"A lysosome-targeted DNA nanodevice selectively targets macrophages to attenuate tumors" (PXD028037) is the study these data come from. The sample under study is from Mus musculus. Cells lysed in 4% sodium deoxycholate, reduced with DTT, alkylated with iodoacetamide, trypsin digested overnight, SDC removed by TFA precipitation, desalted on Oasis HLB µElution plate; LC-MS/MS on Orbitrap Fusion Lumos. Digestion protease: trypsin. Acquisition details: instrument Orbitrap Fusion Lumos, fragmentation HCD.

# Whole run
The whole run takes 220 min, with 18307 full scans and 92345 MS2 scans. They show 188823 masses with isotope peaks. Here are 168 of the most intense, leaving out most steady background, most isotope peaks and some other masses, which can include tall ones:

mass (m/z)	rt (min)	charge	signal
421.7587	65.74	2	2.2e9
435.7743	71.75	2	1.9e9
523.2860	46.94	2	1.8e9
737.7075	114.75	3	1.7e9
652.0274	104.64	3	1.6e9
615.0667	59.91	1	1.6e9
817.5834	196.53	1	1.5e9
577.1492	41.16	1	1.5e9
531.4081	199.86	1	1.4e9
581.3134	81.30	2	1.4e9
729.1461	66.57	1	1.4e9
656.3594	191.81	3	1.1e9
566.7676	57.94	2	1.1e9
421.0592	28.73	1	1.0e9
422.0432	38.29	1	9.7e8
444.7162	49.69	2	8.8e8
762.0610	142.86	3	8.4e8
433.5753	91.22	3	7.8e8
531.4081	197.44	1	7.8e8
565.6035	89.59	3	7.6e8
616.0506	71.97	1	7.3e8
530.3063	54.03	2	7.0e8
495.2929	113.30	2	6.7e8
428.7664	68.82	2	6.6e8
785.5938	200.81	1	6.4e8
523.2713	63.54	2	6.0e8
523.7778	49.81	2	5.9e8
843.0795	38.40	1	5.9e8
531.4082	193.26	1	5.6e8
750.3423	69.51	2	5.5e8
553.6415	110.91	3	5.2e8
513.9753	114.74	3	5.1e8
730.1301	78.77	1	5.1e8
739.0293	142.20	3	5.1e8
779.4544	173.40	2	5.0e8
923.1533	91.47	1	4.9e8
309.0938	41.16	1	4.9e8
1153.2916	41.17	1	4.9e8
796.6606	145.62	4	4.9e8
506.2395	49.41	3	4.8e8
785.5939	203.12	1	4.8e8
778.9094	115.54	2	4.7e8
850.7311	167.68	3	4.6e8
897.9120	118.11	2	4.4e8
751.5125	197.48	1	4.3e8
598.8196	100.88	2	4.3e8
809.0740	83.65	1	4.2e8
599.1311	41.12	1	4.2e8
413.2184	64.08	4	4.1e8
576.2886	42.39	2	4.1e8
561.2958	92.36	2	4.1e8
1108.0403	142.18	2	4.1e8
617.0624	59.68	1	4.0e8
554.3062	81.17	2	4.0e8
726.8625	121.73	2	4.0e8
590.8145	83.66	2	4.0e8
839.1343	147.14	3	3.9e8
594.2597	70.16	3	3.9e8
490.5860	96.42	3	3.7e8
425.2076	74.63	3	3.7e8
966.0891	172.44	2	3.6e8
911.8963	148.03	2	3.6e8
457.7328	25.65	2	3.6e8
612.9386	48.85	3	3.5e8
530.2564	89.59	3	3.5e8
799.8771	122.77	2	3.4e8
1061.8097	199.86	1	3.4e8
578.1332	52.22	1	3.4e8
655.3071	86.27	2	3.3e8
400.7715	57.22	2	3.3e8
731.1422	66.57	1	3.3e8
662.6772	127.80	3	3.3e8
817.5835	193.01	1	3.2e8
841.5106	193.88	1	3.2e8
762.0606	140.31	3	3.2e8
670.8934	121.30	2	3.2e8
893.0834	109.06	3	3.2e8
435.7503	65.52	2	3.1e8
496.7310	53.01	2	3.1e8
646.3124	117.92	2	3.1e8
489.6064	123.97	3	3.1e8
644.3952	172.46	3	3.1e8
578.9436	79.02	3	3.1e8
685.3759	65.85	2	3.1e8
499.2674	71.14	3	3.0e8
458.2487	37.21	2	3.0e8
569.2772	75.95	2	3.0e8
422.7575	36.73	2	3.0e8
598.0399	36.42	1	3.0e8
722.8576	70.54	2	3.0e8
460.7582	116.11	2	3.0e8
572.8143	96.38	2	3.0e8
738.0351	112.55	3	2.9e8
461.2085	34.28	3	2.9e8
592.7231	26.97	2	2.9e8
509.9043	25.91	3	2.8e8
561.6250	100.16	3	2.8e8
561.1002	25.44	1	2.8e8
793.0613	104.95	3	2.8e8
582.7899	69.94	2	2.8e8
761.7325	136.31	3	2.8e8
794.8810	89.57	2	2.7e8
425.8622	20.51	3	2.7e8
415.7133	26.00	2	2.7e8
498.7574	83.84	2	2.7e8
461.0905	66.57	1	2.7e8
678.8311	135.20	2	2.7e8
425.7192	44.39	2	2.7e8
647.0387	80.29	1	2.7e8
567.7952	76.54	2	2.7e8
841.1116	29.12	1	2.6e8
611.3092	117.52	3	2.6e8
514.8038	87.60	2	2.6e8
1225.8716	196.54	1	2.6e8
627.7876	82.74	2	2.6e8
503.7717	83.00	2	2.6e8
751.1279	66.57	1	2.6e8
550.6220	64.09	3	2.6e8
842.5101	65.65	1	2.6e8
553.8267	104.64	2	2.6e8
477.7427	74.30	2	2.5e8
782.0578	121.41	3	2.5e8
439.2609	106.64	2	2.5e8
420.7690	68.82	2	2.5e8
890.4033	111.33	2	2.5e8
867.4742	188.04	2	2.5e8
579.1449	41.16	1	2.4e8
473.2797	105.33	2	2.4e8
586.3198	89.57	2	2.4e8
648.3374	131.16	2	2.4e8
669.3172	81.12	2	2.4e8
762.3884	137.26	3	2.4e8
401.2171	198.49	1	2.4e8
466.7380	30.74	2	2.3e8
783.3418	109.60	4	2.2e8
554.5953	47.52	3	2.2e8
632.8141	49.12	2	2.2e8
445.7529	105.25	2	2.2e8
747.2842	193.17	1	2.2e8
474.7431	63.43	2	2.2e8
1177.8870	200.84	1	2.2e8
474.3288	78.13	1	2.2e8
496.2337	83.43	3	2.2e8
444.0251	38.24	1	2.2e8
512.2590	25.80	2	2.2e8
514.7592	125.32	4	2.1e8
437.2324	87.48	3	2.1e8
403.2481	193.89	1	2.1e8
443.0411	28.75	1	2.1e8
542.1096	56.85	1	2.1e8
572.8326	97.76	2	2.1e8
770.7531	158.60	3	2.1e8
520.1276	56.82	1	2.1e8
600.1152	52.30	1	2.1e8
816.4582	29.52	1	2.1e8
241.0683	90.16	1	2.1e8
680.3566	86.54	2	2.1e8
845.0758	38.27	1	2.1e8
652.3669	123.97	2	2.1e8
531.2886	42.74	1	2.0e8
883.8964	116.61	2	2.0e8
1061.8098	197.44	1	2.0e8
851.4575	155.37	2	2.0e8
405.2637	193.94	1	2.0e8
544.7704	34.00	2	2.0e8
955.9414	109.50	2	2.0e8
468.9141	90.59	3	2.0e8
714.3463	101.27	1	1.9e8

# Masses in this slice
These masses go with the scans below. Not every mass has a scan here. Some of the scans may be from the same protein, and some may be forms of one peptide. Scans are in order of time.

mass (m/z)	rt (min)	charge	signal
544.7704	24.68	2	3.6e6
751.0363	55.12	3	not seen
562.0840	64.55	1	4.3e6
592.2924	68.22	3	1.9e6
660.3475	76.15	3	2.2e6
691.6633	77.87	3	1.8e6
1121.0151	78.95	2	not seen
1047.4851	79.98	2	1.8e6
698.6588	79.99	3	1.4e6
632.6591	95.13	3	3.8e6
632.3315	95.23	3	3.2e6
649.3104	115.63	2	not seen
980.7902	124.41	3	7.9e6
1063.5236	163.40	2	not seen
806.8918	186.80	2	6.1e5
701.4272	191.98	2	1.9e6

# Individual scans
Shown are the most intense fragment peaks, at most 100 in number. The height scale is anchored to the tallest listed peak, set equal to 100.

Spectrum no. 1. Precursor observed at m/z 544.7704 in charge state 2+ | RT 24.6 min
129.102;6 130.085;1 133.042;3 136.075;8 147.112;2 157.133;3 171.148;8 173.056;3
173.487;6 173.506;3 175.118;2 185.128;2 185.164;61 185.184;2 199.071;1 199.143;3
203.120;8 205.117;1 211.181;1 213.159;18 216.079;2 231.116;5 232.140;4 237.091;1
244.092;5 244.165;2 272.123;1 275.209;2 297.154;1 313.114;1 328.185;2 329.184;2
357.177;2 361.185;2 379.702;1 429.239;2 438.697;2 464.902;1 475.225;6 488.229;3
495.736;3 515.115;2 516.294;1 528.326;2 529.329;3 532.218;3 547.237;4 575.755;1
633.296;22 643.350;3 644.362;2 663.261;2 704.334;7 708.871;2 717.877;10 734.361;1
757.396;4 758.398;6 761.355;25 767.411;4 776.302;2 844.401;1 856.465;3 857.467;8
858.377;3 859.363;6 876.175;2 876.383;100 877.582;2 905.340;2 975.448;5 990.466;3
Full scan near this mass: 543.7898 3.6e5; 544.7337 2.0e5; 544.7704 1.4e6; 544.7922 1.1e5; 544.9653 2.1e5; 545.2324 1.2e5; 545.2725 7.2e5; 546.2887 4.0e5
Fragment matches:
m/z 175.118: y1
m/z 232.140: y2
m/z 361.185: y3
m/z 475.225: y4
m/z 633.296: y6
m/z 704.334: y7
m/z 761.355: y8
m/z 876.383: y9
m/z 438.697: y9++
m/z 975.448: y10
m/z 488.229: y10++
m/z 213.159: b2
m/z 328.185: b3
m/z 858.377: y9-H2O
m/z 859.363: y9-NH3
m/z 185.164: a2
m/z 173.056: int. N(deam)G
m/z 244.092: int. NE
m/z 272.123: int. VN(deam)G
Putative peptide: LVN(deam)GASANEGR, probability 0.99

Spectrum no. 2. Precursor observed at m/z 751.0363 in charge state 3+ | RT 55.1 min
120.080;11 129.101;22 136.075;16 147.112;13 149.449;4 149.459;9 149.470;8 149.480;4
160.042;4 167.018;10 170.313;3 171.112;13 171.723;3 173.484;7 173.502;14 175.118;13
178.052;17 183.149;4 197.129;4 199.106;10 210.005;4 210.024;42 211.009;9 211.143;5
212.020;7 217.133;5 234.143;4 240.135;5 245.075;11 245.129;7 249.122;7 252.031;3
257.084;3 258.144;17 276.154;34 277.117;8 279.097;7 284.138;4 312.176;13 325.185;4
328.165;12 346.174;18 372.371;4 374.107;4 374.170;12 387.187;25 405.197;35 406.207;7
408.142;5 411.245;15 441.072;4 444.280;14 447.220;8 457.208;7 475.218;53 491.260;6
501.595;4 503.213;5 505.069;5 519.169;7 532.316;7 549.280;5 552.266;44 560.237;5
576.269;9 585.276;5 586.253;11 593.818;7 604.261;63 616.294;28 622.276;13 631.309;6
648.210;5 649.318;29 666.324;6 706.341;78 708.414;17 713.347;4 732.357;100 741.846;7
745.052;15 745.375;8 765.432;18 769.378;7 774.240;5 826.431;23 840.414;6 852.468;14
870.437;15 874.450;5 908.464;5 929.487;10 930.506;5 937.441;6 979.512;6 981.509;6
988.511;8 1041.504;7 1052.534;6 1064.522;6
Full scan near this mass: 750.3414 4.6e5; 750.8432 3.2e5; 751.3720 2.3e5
Fragment matches:
m/z 147.112: y1
m/z 276.154: y2
m/z 405.197: y3
m/z 616.294: y6
m/z 826.431: y8
m/z 706.341: y13++
m/z 769.378: b7
m/z 840.414: b8
m/z 1041.504: b10
m/z 585.276: b11++
m/z 649.318: b12++
m/z 713.347: b13++
m/z 129.101: y1-H2O
m/z 258.144: y2-H2O
m/z 387.187: y3-H2O
m/z 1064.522: y10-H2O
m/z 576.269: b11-H2O++
m/z 745.375: p-NH3+++
m/z 325.185: int. LPGG
Putative peptide: GREPLSEASNQQQPLPGGEEK, probability 0.99

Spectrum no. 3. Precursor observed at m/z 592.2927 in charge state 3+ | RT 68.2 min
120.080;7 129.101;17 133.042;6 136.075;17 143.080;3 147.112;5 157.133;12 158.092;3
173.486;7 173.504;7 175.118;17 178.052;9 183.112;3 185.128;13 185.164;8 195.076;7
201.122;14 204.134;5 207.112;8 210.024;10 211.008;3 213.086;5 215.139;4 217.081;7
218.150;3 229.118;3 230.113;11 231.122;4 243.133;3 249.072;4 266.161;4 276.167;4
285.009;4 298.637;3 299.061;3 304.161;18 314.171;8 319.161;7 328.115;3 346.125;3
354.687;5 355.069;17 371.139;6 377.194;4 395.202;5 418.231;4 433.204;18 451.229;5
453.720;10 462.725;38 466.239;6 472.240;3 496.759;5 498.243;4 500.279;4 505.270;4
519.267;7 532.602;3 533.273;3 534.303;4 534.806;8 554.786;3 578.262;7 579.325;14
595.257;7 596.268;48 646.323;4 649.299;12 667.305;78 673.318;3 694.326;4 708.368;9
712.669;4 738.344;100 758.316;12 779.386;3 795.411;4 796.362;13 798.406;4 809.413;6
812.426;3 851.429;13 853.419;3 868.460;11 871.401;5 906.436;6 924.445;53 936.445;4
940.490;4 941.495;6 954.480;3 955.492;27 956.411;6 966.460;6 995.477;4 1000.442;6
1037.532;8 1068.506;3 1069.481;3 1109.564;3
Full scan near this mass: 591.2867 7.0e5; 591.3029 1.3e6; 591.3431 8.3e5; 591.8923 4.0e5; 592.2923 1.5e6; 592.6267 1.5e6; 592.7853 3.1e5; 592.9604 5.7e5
Fragment matches:
m/z 175.118: y1
m/z 304.161: y2
m/z 433.204: y3
m/z 596.268: y4
m/z 298.637: y4++
m/z 667.305: y5
m/z 738.344: y6
m/z 851.429: y7
m/z 966.460: y8
m/z 266.161: b2
m/z 395.202: b3
m/z 466.239: b4
m/z 579.325: b5
m/z 708.368: b6
m/z 354.687: b6++
m/z 809.413: b7
m/z 924.445: b8
m/z 462.725: b8++
m/z 1037.532: b9
m/z 519.267: b9++
m/z 554.786: b10++
m/z 158.092: y1-NH3
m/z 578.262: y4-H2O
m/z 649.299: y5-H2O
m/z 377.194: b3-H2O
m/z 906.436: b8-H2O
m/z 453.720: b8-H2O++
m/z 143.080: int. AA
m/z 157.133: int. AI-CO
m/z 185.128: int. AI
m/z 201.122: int. DI-CO
m/z 215.139: int. IE-CO
m/z 217.081: int. TD
m/z 229.118: int. DI
m/z 243.133: int. IE
m/z 314.171: int. EAI
m/z 328.115: int. ETD-H2O
m/z 346.125: int. ETD
m/z 451.229: int. HEAI
m/z 136.075: immonium Y
Putative peptide: KHEAIETDIAAYEER, probability 0.99

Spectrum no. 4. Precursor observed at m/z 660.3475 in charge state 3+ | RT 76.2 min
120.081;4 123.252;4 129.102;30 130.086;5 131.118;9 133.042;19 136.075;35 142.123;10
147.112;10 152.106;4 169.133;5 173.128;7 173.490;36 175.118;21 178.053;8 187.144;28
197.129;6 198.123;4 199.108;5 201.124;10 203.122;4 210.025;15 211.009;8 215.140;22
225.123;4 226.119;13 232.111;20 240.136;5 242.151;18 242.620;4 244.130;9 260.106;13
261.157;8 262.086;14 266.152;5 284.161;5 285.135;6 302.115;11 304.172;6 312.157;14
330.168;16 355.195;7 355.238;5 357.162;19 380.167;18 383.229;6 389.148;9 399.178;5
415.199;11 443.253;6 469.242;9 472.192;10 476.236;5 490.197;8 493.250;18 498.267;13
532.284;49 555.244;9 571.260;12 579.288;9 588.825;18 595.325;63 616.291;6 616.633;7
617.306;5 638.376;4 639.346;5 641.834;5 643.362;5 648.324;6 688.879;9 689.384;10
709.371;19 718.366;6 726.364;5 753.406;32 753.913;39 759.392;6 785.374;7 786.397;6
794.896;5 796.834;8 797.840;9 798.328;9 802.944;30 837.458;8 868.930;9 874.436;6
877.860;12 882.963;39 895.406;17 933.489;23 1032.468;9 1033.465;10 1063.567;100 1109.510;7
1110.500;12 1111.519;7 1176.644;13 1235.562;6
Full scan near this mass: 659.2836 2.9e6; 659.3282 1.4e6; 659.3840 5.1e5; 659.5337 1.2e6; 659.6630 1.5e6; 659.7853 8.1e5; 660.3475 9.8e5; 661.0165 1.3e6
Fragment matches:
m/z 175.118: y1
m/z 498.267: y4
m/z 595.325: y5
m/z 709.371: y6
m/z 837.458: y7
m/z 1063.567: y9
m/z 532.284: y9++
m/z 1176.644: y10
m/z 588.825: y10++
m/z 688.879: y12++
m/z 753.406: y13++
m/z 802.944: y14++
m/z 882.963: y15++
m/z 933.489: y16++
m/z 215.140: b2
m/z 874.436: y15-NH3++
m/z 197.129: b2-H2O
m/z 357.162: b3-H2O
m/z 785.374: b7-H2O
m/z 187.144: a2
m/z 312.157: int. VET-H2O
m/z 330.168: int. VET
m/z 443.253: int. ETVI
m/z 469.242: int. PEKN
m/z 490.197: int. TC(cam)VE
m/z 133.042: immonium C(cam)
m/z 689.384: y12++ 13C
m/z 753.913: y13++ 13C
Putative peptide: ITC(cam)VETVIPEKNPPPER, probability 0.99

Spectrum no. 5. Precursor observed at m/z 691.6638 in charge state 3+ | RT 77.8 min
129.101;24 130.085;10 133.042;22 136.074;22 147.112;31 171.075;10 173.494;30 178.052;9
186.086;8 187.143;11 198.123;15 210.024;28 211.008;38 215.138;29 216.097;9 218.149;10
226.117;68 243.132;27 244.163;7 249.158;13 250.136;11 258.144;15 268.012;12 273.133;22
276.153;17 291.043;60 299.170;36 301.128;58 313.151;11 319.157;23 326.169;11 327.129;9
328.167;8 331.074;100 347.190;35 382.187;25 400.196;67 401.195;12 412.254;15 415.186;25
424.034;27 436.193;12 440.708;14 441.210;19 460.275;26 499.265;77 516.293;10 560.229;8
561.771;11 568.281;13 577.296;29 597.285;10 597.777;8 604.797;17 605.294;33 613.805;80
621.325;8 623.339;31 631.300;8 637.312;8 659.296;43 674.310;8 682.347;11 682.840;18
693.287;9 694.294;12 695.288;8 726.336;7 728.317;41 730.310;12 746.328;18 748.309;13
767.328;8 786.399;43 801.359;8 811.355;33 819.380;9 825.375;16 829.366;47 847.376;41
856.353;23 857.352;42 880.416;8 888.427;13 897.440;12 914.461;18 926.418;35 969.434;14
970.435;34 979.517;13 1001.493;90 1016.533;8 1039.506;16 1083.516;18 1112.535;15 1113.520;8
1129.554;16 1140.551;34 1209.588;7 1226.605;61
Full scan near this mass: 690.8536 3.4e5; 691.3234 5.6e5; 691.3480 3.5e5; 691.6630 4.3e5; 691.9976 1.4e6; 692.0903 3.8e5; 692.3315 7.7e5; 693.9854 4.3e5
Fragment matches:
m/z 147.112: y1
m/z 276.153: y2
m/z 347.190: y3
m/z 460.275: y4
m/z 623.339: y5
m/z 786.399: y6
m/z 914.461: y7
m/z 1001.493: y8
m/z 1129.554: y9
m/z 1226.605: y10
m/z 613.805: y10++
m/z 301.128: b2
m/z 400.196: b3
m/z 499.265: b4
m/z 250.136: b4++
m/z 659.296: b5
m/z 746.328: b6
m/z 847.376: b7
m/z 129.101: y1-H2O
m/z 130.085: y1-NH3
m/z 258.144: y2-H2O
m/z 897.440: y7-NH3
m/z 1209.588: y10-NH3
m/z 604.797: y10-H2O++
m/z 605.294: y10-NH3++
m/z 382.187: b3-H2O
m/z 728.317: b6-H2O
m/z 829.366: b7-H2O
m/z 415.186: b7-H2O++
m/z 926.418: b8-H2O
m/z 273.133: a2
m/z 631.300: a5
m/z 819.380: a7
m/z 198.123: int. PQ-CO
m/z 216.097: int. QS
m/z 226.117: int. PQ
m/z 313.151: int. PQS
m/z 441.210: int. PQSQ
m/z 133.042: immonium C(cam)
m/z 136.074: immonium Y
Putative peptide: HYVVC(cam)STPQSQYYLAEK, probability 0.99

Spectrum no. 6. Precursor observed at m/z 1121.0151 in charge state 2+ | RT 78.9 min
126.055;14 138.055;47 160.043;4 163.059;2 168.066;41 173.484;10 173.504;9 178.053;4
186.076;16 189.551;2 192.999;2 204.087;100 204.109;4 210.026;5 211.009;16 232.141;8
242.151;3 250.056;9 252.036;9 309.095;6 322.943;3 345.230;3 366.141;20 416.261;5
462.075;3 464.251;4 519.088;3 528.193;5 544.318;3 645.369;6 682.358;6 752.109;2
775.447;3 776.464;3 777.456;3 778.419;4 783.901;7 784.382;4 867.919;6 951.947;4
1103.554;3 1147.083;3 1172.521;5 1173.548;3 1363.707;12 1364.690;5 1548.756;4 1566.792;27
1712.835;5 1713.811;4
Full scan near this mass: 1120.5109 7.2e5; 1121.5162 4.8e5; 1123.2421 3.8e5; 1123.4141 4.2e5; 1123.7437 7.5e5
Fragment matches:
m/z 232.141: y2
m/z 345.230: y3
m/z 416.261: y4
m/z 544.318: y5
m/z 645.369: y6
m/z 242.151: b3
m/z 138.055: oxonium HexNAc fragment
m/z 168.066: oxonium HexNAc-2H2O
m/z 186.076: oxonium HexNAc-H2O
m/z 204.087: oxonium HexNAc
m/z 366.141: oxonium HexHexNAc
m/z 528.193: oxonium Hex2HexNAc
m/z 682.358: Y0++
m/z 783.901: Y1++
m/z 1363.707: Y0
m/z 1566.792: Y1
m/z 1712.835: Y1+Fuc
Putative peptide: ALGYEN(HexNAc2Hex2Fuc1)ATQALGR picked at isotope +1, probability 0.90

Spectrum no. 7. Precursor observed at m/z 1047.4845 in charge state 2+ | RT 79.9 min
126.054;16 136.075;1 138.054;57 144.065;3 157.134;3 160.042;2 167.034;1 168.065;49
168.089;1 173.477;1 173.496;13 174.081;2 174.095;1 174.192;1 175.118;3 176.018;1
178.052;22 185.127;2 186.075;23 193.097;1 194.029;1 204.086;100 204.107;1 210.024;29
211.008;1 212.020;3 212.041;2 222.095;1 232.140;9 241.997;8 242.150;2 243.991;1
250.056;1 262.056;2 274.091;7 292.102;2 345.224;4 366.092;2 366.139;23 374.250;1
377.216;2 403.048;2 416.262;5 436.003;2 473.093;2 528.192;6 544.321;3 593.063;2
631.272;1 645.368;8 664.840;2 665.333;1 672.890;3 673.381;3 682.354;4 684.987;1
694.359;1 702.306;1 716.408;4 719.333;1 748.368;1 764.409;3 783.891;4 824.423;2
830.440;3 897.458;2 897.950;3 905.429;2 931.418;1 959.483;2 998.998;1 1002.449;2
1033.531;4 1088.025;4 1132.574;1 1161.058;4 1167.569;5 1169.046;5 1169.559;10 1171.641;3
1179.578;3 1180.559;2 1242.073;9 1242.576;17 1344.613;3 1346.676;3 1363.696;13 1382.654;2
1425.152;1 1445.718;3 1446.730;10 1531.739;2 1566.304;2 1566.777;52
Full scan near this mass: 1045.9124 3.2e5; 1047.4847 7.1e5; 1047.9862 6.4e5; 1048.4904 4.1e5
Fragment matches:
m/z 175.118: y1
m/z 232.140: y2
m/z 345.224: y3
m/z 416.262: y4
m/z 544.321: y5
m/z 645.368: y6
m/z 716.408: y7
m/z 830.440: y8
m/z 959.483: y9
m/z 1179.578: y11
m/z 185.127: b2
m/z 242.150: b3
m/z 719.333: b7
m/z 1132.574: b11
m/z 631.272: b6-NH3
m/z 702.306: b7-NH3
m/z 931.418: b9-NH3
m/z 1002.449: b10-NH3
m/z 157.134: a2
m/z 138.054: oxonium HexNAc fragment
m/z 144.065: oxonium HexNAc fragment
m/z 168.065: oxonium HexNAc-2H2O
m/z 186.075: oxonium HexNAc-H2O
m/z 204.086: oxonium HexNAc
m/z 366.139: oxonium HexHexNAc
m/z 528.192: oxonium Hex2HexNAc
m/z 682.354: Y0++
m/z 783.891: Y1++
m/z 1363.696: Y0
m/z 1566.777: Y1
m/z 136.075: immonium Y
Putative peptide: ALGYENATQALGR plus an N-glycan near 730 Da; its composition is open, probability 0.90

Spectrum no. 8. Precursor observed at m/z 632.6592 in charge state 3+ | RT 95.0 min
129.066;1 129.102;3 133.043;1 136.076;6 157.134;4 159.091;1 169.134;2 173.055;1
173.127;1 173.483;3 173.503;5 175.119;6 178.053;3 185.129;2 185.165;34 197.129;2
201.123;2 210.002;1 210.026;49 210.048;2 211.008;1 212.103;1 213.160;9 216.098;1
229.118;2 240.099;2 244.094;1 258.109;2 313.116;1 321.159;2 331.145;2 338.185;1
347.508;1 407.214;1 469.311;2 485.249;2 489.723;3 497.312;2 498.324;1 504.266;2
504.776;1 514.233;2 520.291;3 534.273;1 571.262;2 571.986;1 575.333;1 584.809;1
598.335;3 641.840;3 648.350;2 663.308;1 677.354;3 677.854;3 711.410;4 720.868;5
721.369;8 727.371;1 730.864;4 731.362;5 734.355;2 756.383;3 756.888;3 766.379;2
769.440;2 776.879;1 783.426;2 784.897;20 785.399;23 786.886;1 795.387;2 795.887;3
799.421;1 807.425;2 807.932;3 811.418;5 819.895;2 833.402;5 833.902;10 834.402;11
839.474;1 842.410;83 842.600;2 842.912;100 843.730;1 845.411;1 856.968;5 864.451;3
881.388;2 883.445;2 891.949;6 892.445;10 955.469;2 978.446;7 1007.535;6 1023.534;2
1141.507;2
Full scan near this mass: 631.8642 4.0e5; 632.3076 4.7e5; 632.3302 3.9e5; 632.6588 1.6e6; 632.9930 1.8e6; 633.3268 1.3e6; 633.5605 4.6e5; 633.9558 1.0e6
Compared with scan 1, this peptide measures about 807.43 Da heavier. The peaks in common include scan 1's b2 and y1. Moved by the same mass, divided by the ion's charge: scan 1's y9++ to 842.410 (y15++ here), y10++ to 891.949 (y16++ here).
Fragment matches:
m/z 175.119: y1
m/z 338.185: y2
m/z 485.249: y3
m/z 598.335: y4
m/z 727.371: y5
m/z 520.291: y8++
m/z 584.809: y9++
m/z 641.840: y10++
m/z 677.354: y11++
m/z 720.868: y12++
m/z 756.383: y13++
m/z 784.897: y14++
m/z 842.410: y15++
m/z 891.949: y16++
m/z 213.160: b2
m/z 321.159: y2-NH3
m/z 833.402: y15-H2O++
m/z 833.902: y15-NH3++
m/z 883.445: y16-NH3++
m/z 185.165: a2
m/z 216.098: int. GAS
m/z 244.094: int. N(deam)GA
m/z 136.076: immonium Y
m/z 677.854: y11++ 13C
m/z 721.369: y12++ 13C
m/z 756.888: y13++ 13C
m/z 785.399: y14++ 13C
m/z 834.402: y15-NH3++ 13C
m/z 842.912: y15++ 13C
m/z 892.445: y16++ 13C
Putative peptide: LVN(deam)GASANEGRVEIFYR, probability 0.90

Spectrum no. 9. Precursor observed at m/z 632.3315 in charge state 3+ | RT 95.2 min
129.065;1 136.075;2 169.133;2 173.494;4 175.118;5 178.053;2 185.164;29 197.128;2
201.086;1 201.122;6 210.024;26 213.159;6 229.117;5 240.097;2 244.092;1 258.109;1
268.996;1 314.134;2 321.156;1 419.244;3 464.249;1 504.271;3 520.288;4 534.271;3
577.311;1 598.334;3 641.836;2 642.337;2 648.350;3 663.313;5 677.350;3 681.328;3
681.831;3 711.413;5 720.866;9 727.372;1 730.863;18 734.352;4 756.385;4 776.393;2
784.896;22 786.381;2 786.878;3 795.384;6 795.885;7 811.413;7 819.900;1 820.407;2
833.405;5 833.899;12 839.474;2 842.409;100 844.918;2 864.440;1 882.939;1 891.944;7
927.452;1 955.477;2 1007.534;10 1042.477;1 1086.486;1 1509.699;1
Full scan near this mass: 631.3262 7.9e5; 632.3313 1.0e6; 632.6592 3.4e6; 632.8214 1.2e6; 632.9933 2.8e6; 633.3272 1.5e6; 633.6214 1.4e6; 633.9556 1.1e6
Against scan 8, the neutral mass is about 0.98 Da lighter. Shared peaks include scan 8's y1, y4, y8++, y10++, y11++, y12++, y13++ and y14++.
Fragment matches:
m/z 175.118: y1
m/z 598.334: y4
m/z 520.288: y8++
m/z 641.836: y10++
m/z 677.350: y11++
m/z 720.866: y12++
m/z 756.385: y13++
m/z 784.896: y14++
m/z 213.159: b2
m/z 727.372: b8
m/z 321.156: y2-NH3
m/z 833.405: y15-NH3++
m/z 882.939: y16-NH3++
m/z 185.164: a2
m/z 136.075: immonium Y
m/z 642.337: y10++ 13C
Putative peptide: LVNGASANEGRVEIFYR, probability 0.99

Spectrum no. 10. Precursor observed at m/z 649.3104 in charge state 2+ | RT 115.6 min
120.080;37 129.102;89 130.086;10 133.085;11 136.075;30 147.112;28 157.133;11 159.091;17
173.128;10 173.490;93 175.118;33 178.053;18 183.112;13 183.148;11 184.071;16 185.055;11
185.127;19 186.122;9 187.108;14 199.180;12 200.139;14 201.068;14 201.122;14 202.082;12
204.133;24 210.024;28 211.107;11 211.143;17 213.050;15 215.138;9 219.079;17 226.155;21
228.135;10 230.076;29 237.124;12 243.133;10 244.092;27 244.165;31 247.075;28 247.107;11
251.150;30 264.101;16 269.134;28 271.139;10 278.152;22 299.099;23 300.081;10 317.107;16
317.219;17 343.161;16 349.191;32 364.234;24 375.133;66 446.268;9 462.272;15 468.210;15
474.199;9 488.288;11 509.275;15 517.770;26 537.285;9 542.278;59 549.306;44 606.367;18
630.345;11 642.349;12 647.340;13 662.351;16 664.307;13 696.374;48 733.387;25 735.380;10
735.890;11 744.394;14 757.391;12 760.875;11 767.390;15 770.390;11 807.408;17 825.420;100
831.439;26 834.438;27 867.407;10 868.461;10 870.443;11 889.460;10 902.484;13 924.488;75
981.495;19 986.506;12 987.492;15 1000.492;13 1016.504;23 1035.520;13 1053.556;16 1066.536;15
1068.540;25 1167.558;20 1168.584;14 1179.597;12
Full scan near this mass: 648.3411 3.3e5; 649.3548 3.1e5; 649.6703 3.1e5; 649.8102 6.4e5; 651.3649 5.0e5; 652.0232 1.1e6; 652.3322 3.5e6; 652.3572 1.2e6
Fragment matches:
m/z 147.112: y1
m/z 204.133: y2
m/z 317.219: y3
m/z 662.351: y6
m/z 733.387: y7
m/z 834.438: y8
m/z 981.495: y9
m/z 1068.540: y10
m/z 230.076: b2
m/z 317.107: b3
m/z 129.102: y1-H2O
m/z 130.086: y1-NH3
m/z 186.122: y2-H2O
m/z 187.108: y2-NH3
m/z 213.050: b2-NH3
m/z 299.099: b3-H2O
m/z 300.081: b3-NH3
m/z 202.082: a2
m/z 120.080: immonium F
Putative peptide: NDSFTACIELGK, probability 0.99

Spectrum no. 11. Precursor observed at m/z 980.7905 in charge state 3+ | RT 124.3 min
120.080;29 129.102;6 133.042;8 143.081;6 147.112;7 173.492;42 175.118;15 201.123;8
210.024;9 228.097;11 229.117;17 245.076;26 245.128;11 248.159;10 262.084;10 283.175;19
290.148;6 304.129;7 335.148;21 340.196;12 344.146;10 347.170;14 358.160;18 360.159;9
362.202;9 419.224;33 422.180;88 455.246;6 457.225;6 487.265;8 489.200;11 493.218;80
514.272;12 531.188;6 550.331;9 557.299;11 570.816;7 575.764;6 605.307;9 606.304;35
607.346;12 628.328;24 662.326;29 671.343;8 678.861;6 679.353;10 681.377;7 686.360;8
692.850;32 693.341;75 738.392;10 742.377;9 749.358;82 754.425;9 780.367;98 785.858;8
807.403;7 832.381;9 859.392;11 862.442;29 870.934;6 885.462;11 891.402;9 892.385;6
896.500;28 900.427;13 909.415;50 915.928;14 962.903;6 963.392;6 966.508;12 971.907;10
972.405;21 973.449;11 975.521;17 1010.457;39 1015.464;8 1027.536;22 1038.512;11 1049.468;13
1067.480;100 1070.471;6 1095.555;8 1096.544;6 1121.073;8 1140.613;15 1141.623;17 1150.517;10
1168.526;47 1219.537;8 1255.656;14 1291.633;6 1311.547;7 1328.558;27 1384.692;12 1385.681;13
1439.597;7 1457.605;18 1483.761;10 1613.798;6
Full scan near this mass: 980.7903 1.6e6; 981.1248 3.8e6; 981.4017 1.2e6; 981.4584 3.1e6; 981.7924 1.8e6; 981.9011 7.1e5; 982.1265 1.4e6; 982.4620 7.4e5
Fragment matches:
m/z 175.118: y1
m/z 335.148: y2
m/z 422.180: y3
m/z 493.218: y4
m/z 606.304: y5
m/z 693.341: y6
m/z 780.367: y7
m/z 909.415: y8
m/z 1010.457: y9
m/z 1067.480: y10
m/z 1168.526: y11
m/z 1328.558: y12
m/z 1457.605: y13
m/z 143.081: b2
m/z 290.148: b3
m/z 347.170: b4
m/z 686.360: b8
m/z 896.500: b10
m/z 1027.536: b11
m/z 514.272: b11++
m/z 1140.613: b12
m/z 570.816: b12++
m/z 1255.656: b13
m/z 628.328: b13++
m/z 1384.692: b14
m/z 692.850: b14++
m/z 1483.761: b15
m/z 742.377: b15++
m/z 891.402: y8-H2O
m/z 892.385: y8-NH3
m/z 1049.468: y10-H2O
m/z 1150.517: y11-H2O
m/z 575.764: y11-H2O++
m/z 1311.547: y12-NH3
m/z 1439.597: y13-H2O
m/z 1070.471: y19-H2O++
m/z 201.123: int. SL
m/z 229.117: int. LD
m/z 245.076: int. DE
m/z 262.084: int. C(cam)T
m/z 283.175: int. PGK
m/z 340.196: int. GPGK
m/z 344.146: int. DEV
m/z 358.160: int. LDE
m/z 360.159: int. MLD
m/z 457.225: int. LDEV
m/z 489.200: int. MLDE
m/z 550.331: int. PGKGPI
m/z 120.080: immonium F
m/z 133.042: immonium C(cam)
m/z 1141.623: b12 13C
Putative peptide: AAFGPGKGPIMLDEVEC(cam)TGTESSLASC(cam)R, probability 0.99

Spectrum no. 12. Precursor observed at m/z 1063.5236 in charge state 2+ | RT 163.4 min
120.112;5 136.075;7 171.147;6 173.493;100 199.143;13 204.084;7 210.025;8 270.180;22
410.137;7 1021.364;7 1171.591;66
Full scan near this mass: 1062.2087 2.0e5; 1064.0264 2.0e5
Fragment matches:
m/z 1171.591: y10
m/z 199.143: b2
m/z 270.180: b3
m/z 171.147: a2
m/z 410.137: int. DYM
m/z 136.075: immonium Y
Putative peptide: VVALYDYMPMNANDLQLR, probability 0.60

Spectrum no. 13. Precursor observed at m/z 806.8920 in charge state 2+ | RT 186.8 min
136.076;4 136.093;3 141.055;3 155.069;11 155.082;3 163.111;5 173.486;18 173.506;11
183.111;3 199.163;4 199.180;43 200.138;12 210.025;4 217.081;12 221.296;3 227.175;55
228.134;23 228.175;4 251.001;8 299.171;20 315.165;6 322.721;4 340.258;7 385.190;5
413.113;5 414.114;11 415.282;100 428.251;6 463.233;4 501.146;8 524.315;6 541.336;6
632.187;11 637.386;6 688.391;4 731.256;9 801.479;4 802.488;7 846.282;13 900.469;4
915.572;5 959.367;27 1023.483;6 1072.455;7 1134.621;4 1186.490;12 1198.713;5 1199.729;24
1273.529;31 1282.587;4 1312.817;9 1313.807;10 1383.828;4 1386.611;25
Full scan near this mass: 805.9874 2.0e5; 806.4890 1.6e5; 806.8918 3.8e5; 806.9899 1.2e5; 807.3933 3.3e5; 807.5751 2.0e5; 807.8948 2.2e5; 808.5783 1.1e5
Fragment matches:
m/z 501.146: y4
m/z 632.187: y5
m/z 731.256: y6
m/z 846.282: y7
m/z 959.367: y8
m/z 1072.455: y9
m/z 1186.490: y10
m/z 1273.529: y11
m/z 1386.611: y12
m/z 227.175: b2
m/z 340.258: b3
m/z 541.336: b5
m/z 217.081: y2-H2O
m/z 524.315: b5-NH3
m/z 637.386: b6-NH3
m/z 199.180: a2
m/z 200.138: int. NI-CO
m/z 228.134: int. NI
m/z 315.165: int. LSN
m/z 428.251: int. LLSN
Putative peptide: ILLSNILDVMDEES + a sodium ion in place of a proton (+21.982 Da) (site open), probability 0.90

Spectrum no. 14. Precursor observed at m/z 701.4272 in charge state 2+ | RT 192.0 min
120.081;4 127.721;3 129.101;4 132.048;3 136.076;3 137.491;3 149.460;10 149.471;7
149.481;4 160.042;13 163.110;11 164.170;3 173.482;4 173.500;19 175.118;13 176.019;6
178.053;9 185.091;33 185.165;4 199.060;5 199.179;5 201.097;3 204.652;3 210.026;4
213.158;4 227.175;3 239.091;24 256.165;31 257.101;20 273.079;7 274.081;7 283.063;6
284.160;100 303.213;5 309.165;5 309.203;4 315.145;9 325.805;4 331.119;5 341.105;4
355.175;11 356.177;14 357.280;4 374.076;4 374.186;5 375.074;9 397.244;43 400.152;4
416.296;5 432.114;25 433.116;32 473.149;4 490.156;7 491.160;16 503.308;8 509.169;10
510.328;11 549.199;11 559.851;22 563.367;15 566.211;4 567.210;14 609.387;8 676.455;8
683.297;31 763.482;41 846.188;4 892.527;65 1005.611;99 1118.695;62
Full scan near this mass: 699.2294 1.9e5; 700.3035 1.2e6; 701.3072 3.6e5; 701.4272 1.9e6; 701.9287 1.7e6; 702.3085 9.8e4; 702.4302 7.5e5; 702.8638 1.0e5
Fragment matches:
m/z 175.118: y1
m/z 303.213: y2
m/z 416.296: y3
m/z 563.367: y4
m/z 676.455: y5
m/z 763.482: y6
m/z 892.527: y7
m/z 1005.611: y8
m/z 503.308: y8++
m/z 1118.695: y9
m/z 559.851: y9++
m/z 609.387: y10++
m/z 185.091: b2
m/z 284.160: b3
m/z 397.244: b4
m/z 510.328: b5
m/z 256.165: a3
m/z 185.165: int. VI-CO
m/z 199.179: int. IL-CO
m/z 213.158: int. VI
m/z 227.175: int. IL
m/z 120.081: immonium F
Putative peptide: (ac)-AAVILESIFLKR, probability 0.99

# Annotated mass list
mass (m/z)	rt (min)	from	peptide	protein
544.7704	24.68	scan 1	LVN(deam)GASANEGR	Lgals3bp
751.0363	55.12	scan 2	GREPLSEASNQQQPLPGGEEK	Anln
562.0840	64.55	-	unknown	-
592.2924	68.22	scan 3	KHEAIETDIAAYEER	Sptbn1
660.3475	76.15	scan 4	ITC(cam)VETVIPEKNPPPER	Btk
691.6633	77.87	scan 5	HYVVC(cam)STPQSQYYLAEK	Btk
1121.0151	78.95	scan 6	ALGYEN(HexNAc2Hex2Fuc1)ATQALGR picked at isotope +1	Lgals3bp
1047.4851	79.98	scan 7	ALGYENATQALGR, glycosylated (about 730 Da of glycan, composition uncertain)	Lgals3bp
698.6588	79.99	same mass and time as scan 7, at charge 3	ALGYENATQALGR carrying about 730 Da of N-glycan of unsettled composition	Lgals3bp
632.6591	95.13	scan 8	LVN(deam)GASANEGRVEIFYR	Lgals3bp
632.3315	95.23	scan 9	LVNGASANEGRVEIFYR	Lgals3bp
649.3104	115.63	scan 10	NDSFTACIELGK	Sptbn1
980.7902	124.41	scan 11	AAFGPGKGPIMLDEVEC(cam)TGTESSLASC(cam)R	Lgals3bp
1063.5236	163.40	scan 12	VVALYDYMPMNANDLQLR (uncertain)	Btk, if the peptide is right
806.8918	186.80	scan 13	ILLSNILDVMDEES plus a sodium ion in place of a proton (+21.982 Da), site not determined	Btk
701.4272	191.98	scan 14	(ac)-AAVILESIFLKR	Btk

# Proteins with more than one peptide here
- Scans 1, 6, 7, 8, 9 and 11: 4 peptides of Galectin-3-binding protein (Lgals3bp, Q07797). These scans cover residues 26-42 and 64-104 of its 577 residues.
- Scans 3 and 10: 2 peptides of Spectrin beta chain, non-erythrocytic 1 (Sptbn1, Q62261). These scans cover residues 463-477 and 1964-1975 of its 2363 residues.
- Scans 4, 5, 13 and 14: 4 peptides of Tyrosine-protein kinase BTK (Btk, P35991). These scans cover residues 2-13, 61-77, 333-349 and 646-659 of its 659 residues. Scan 12 may belong here too.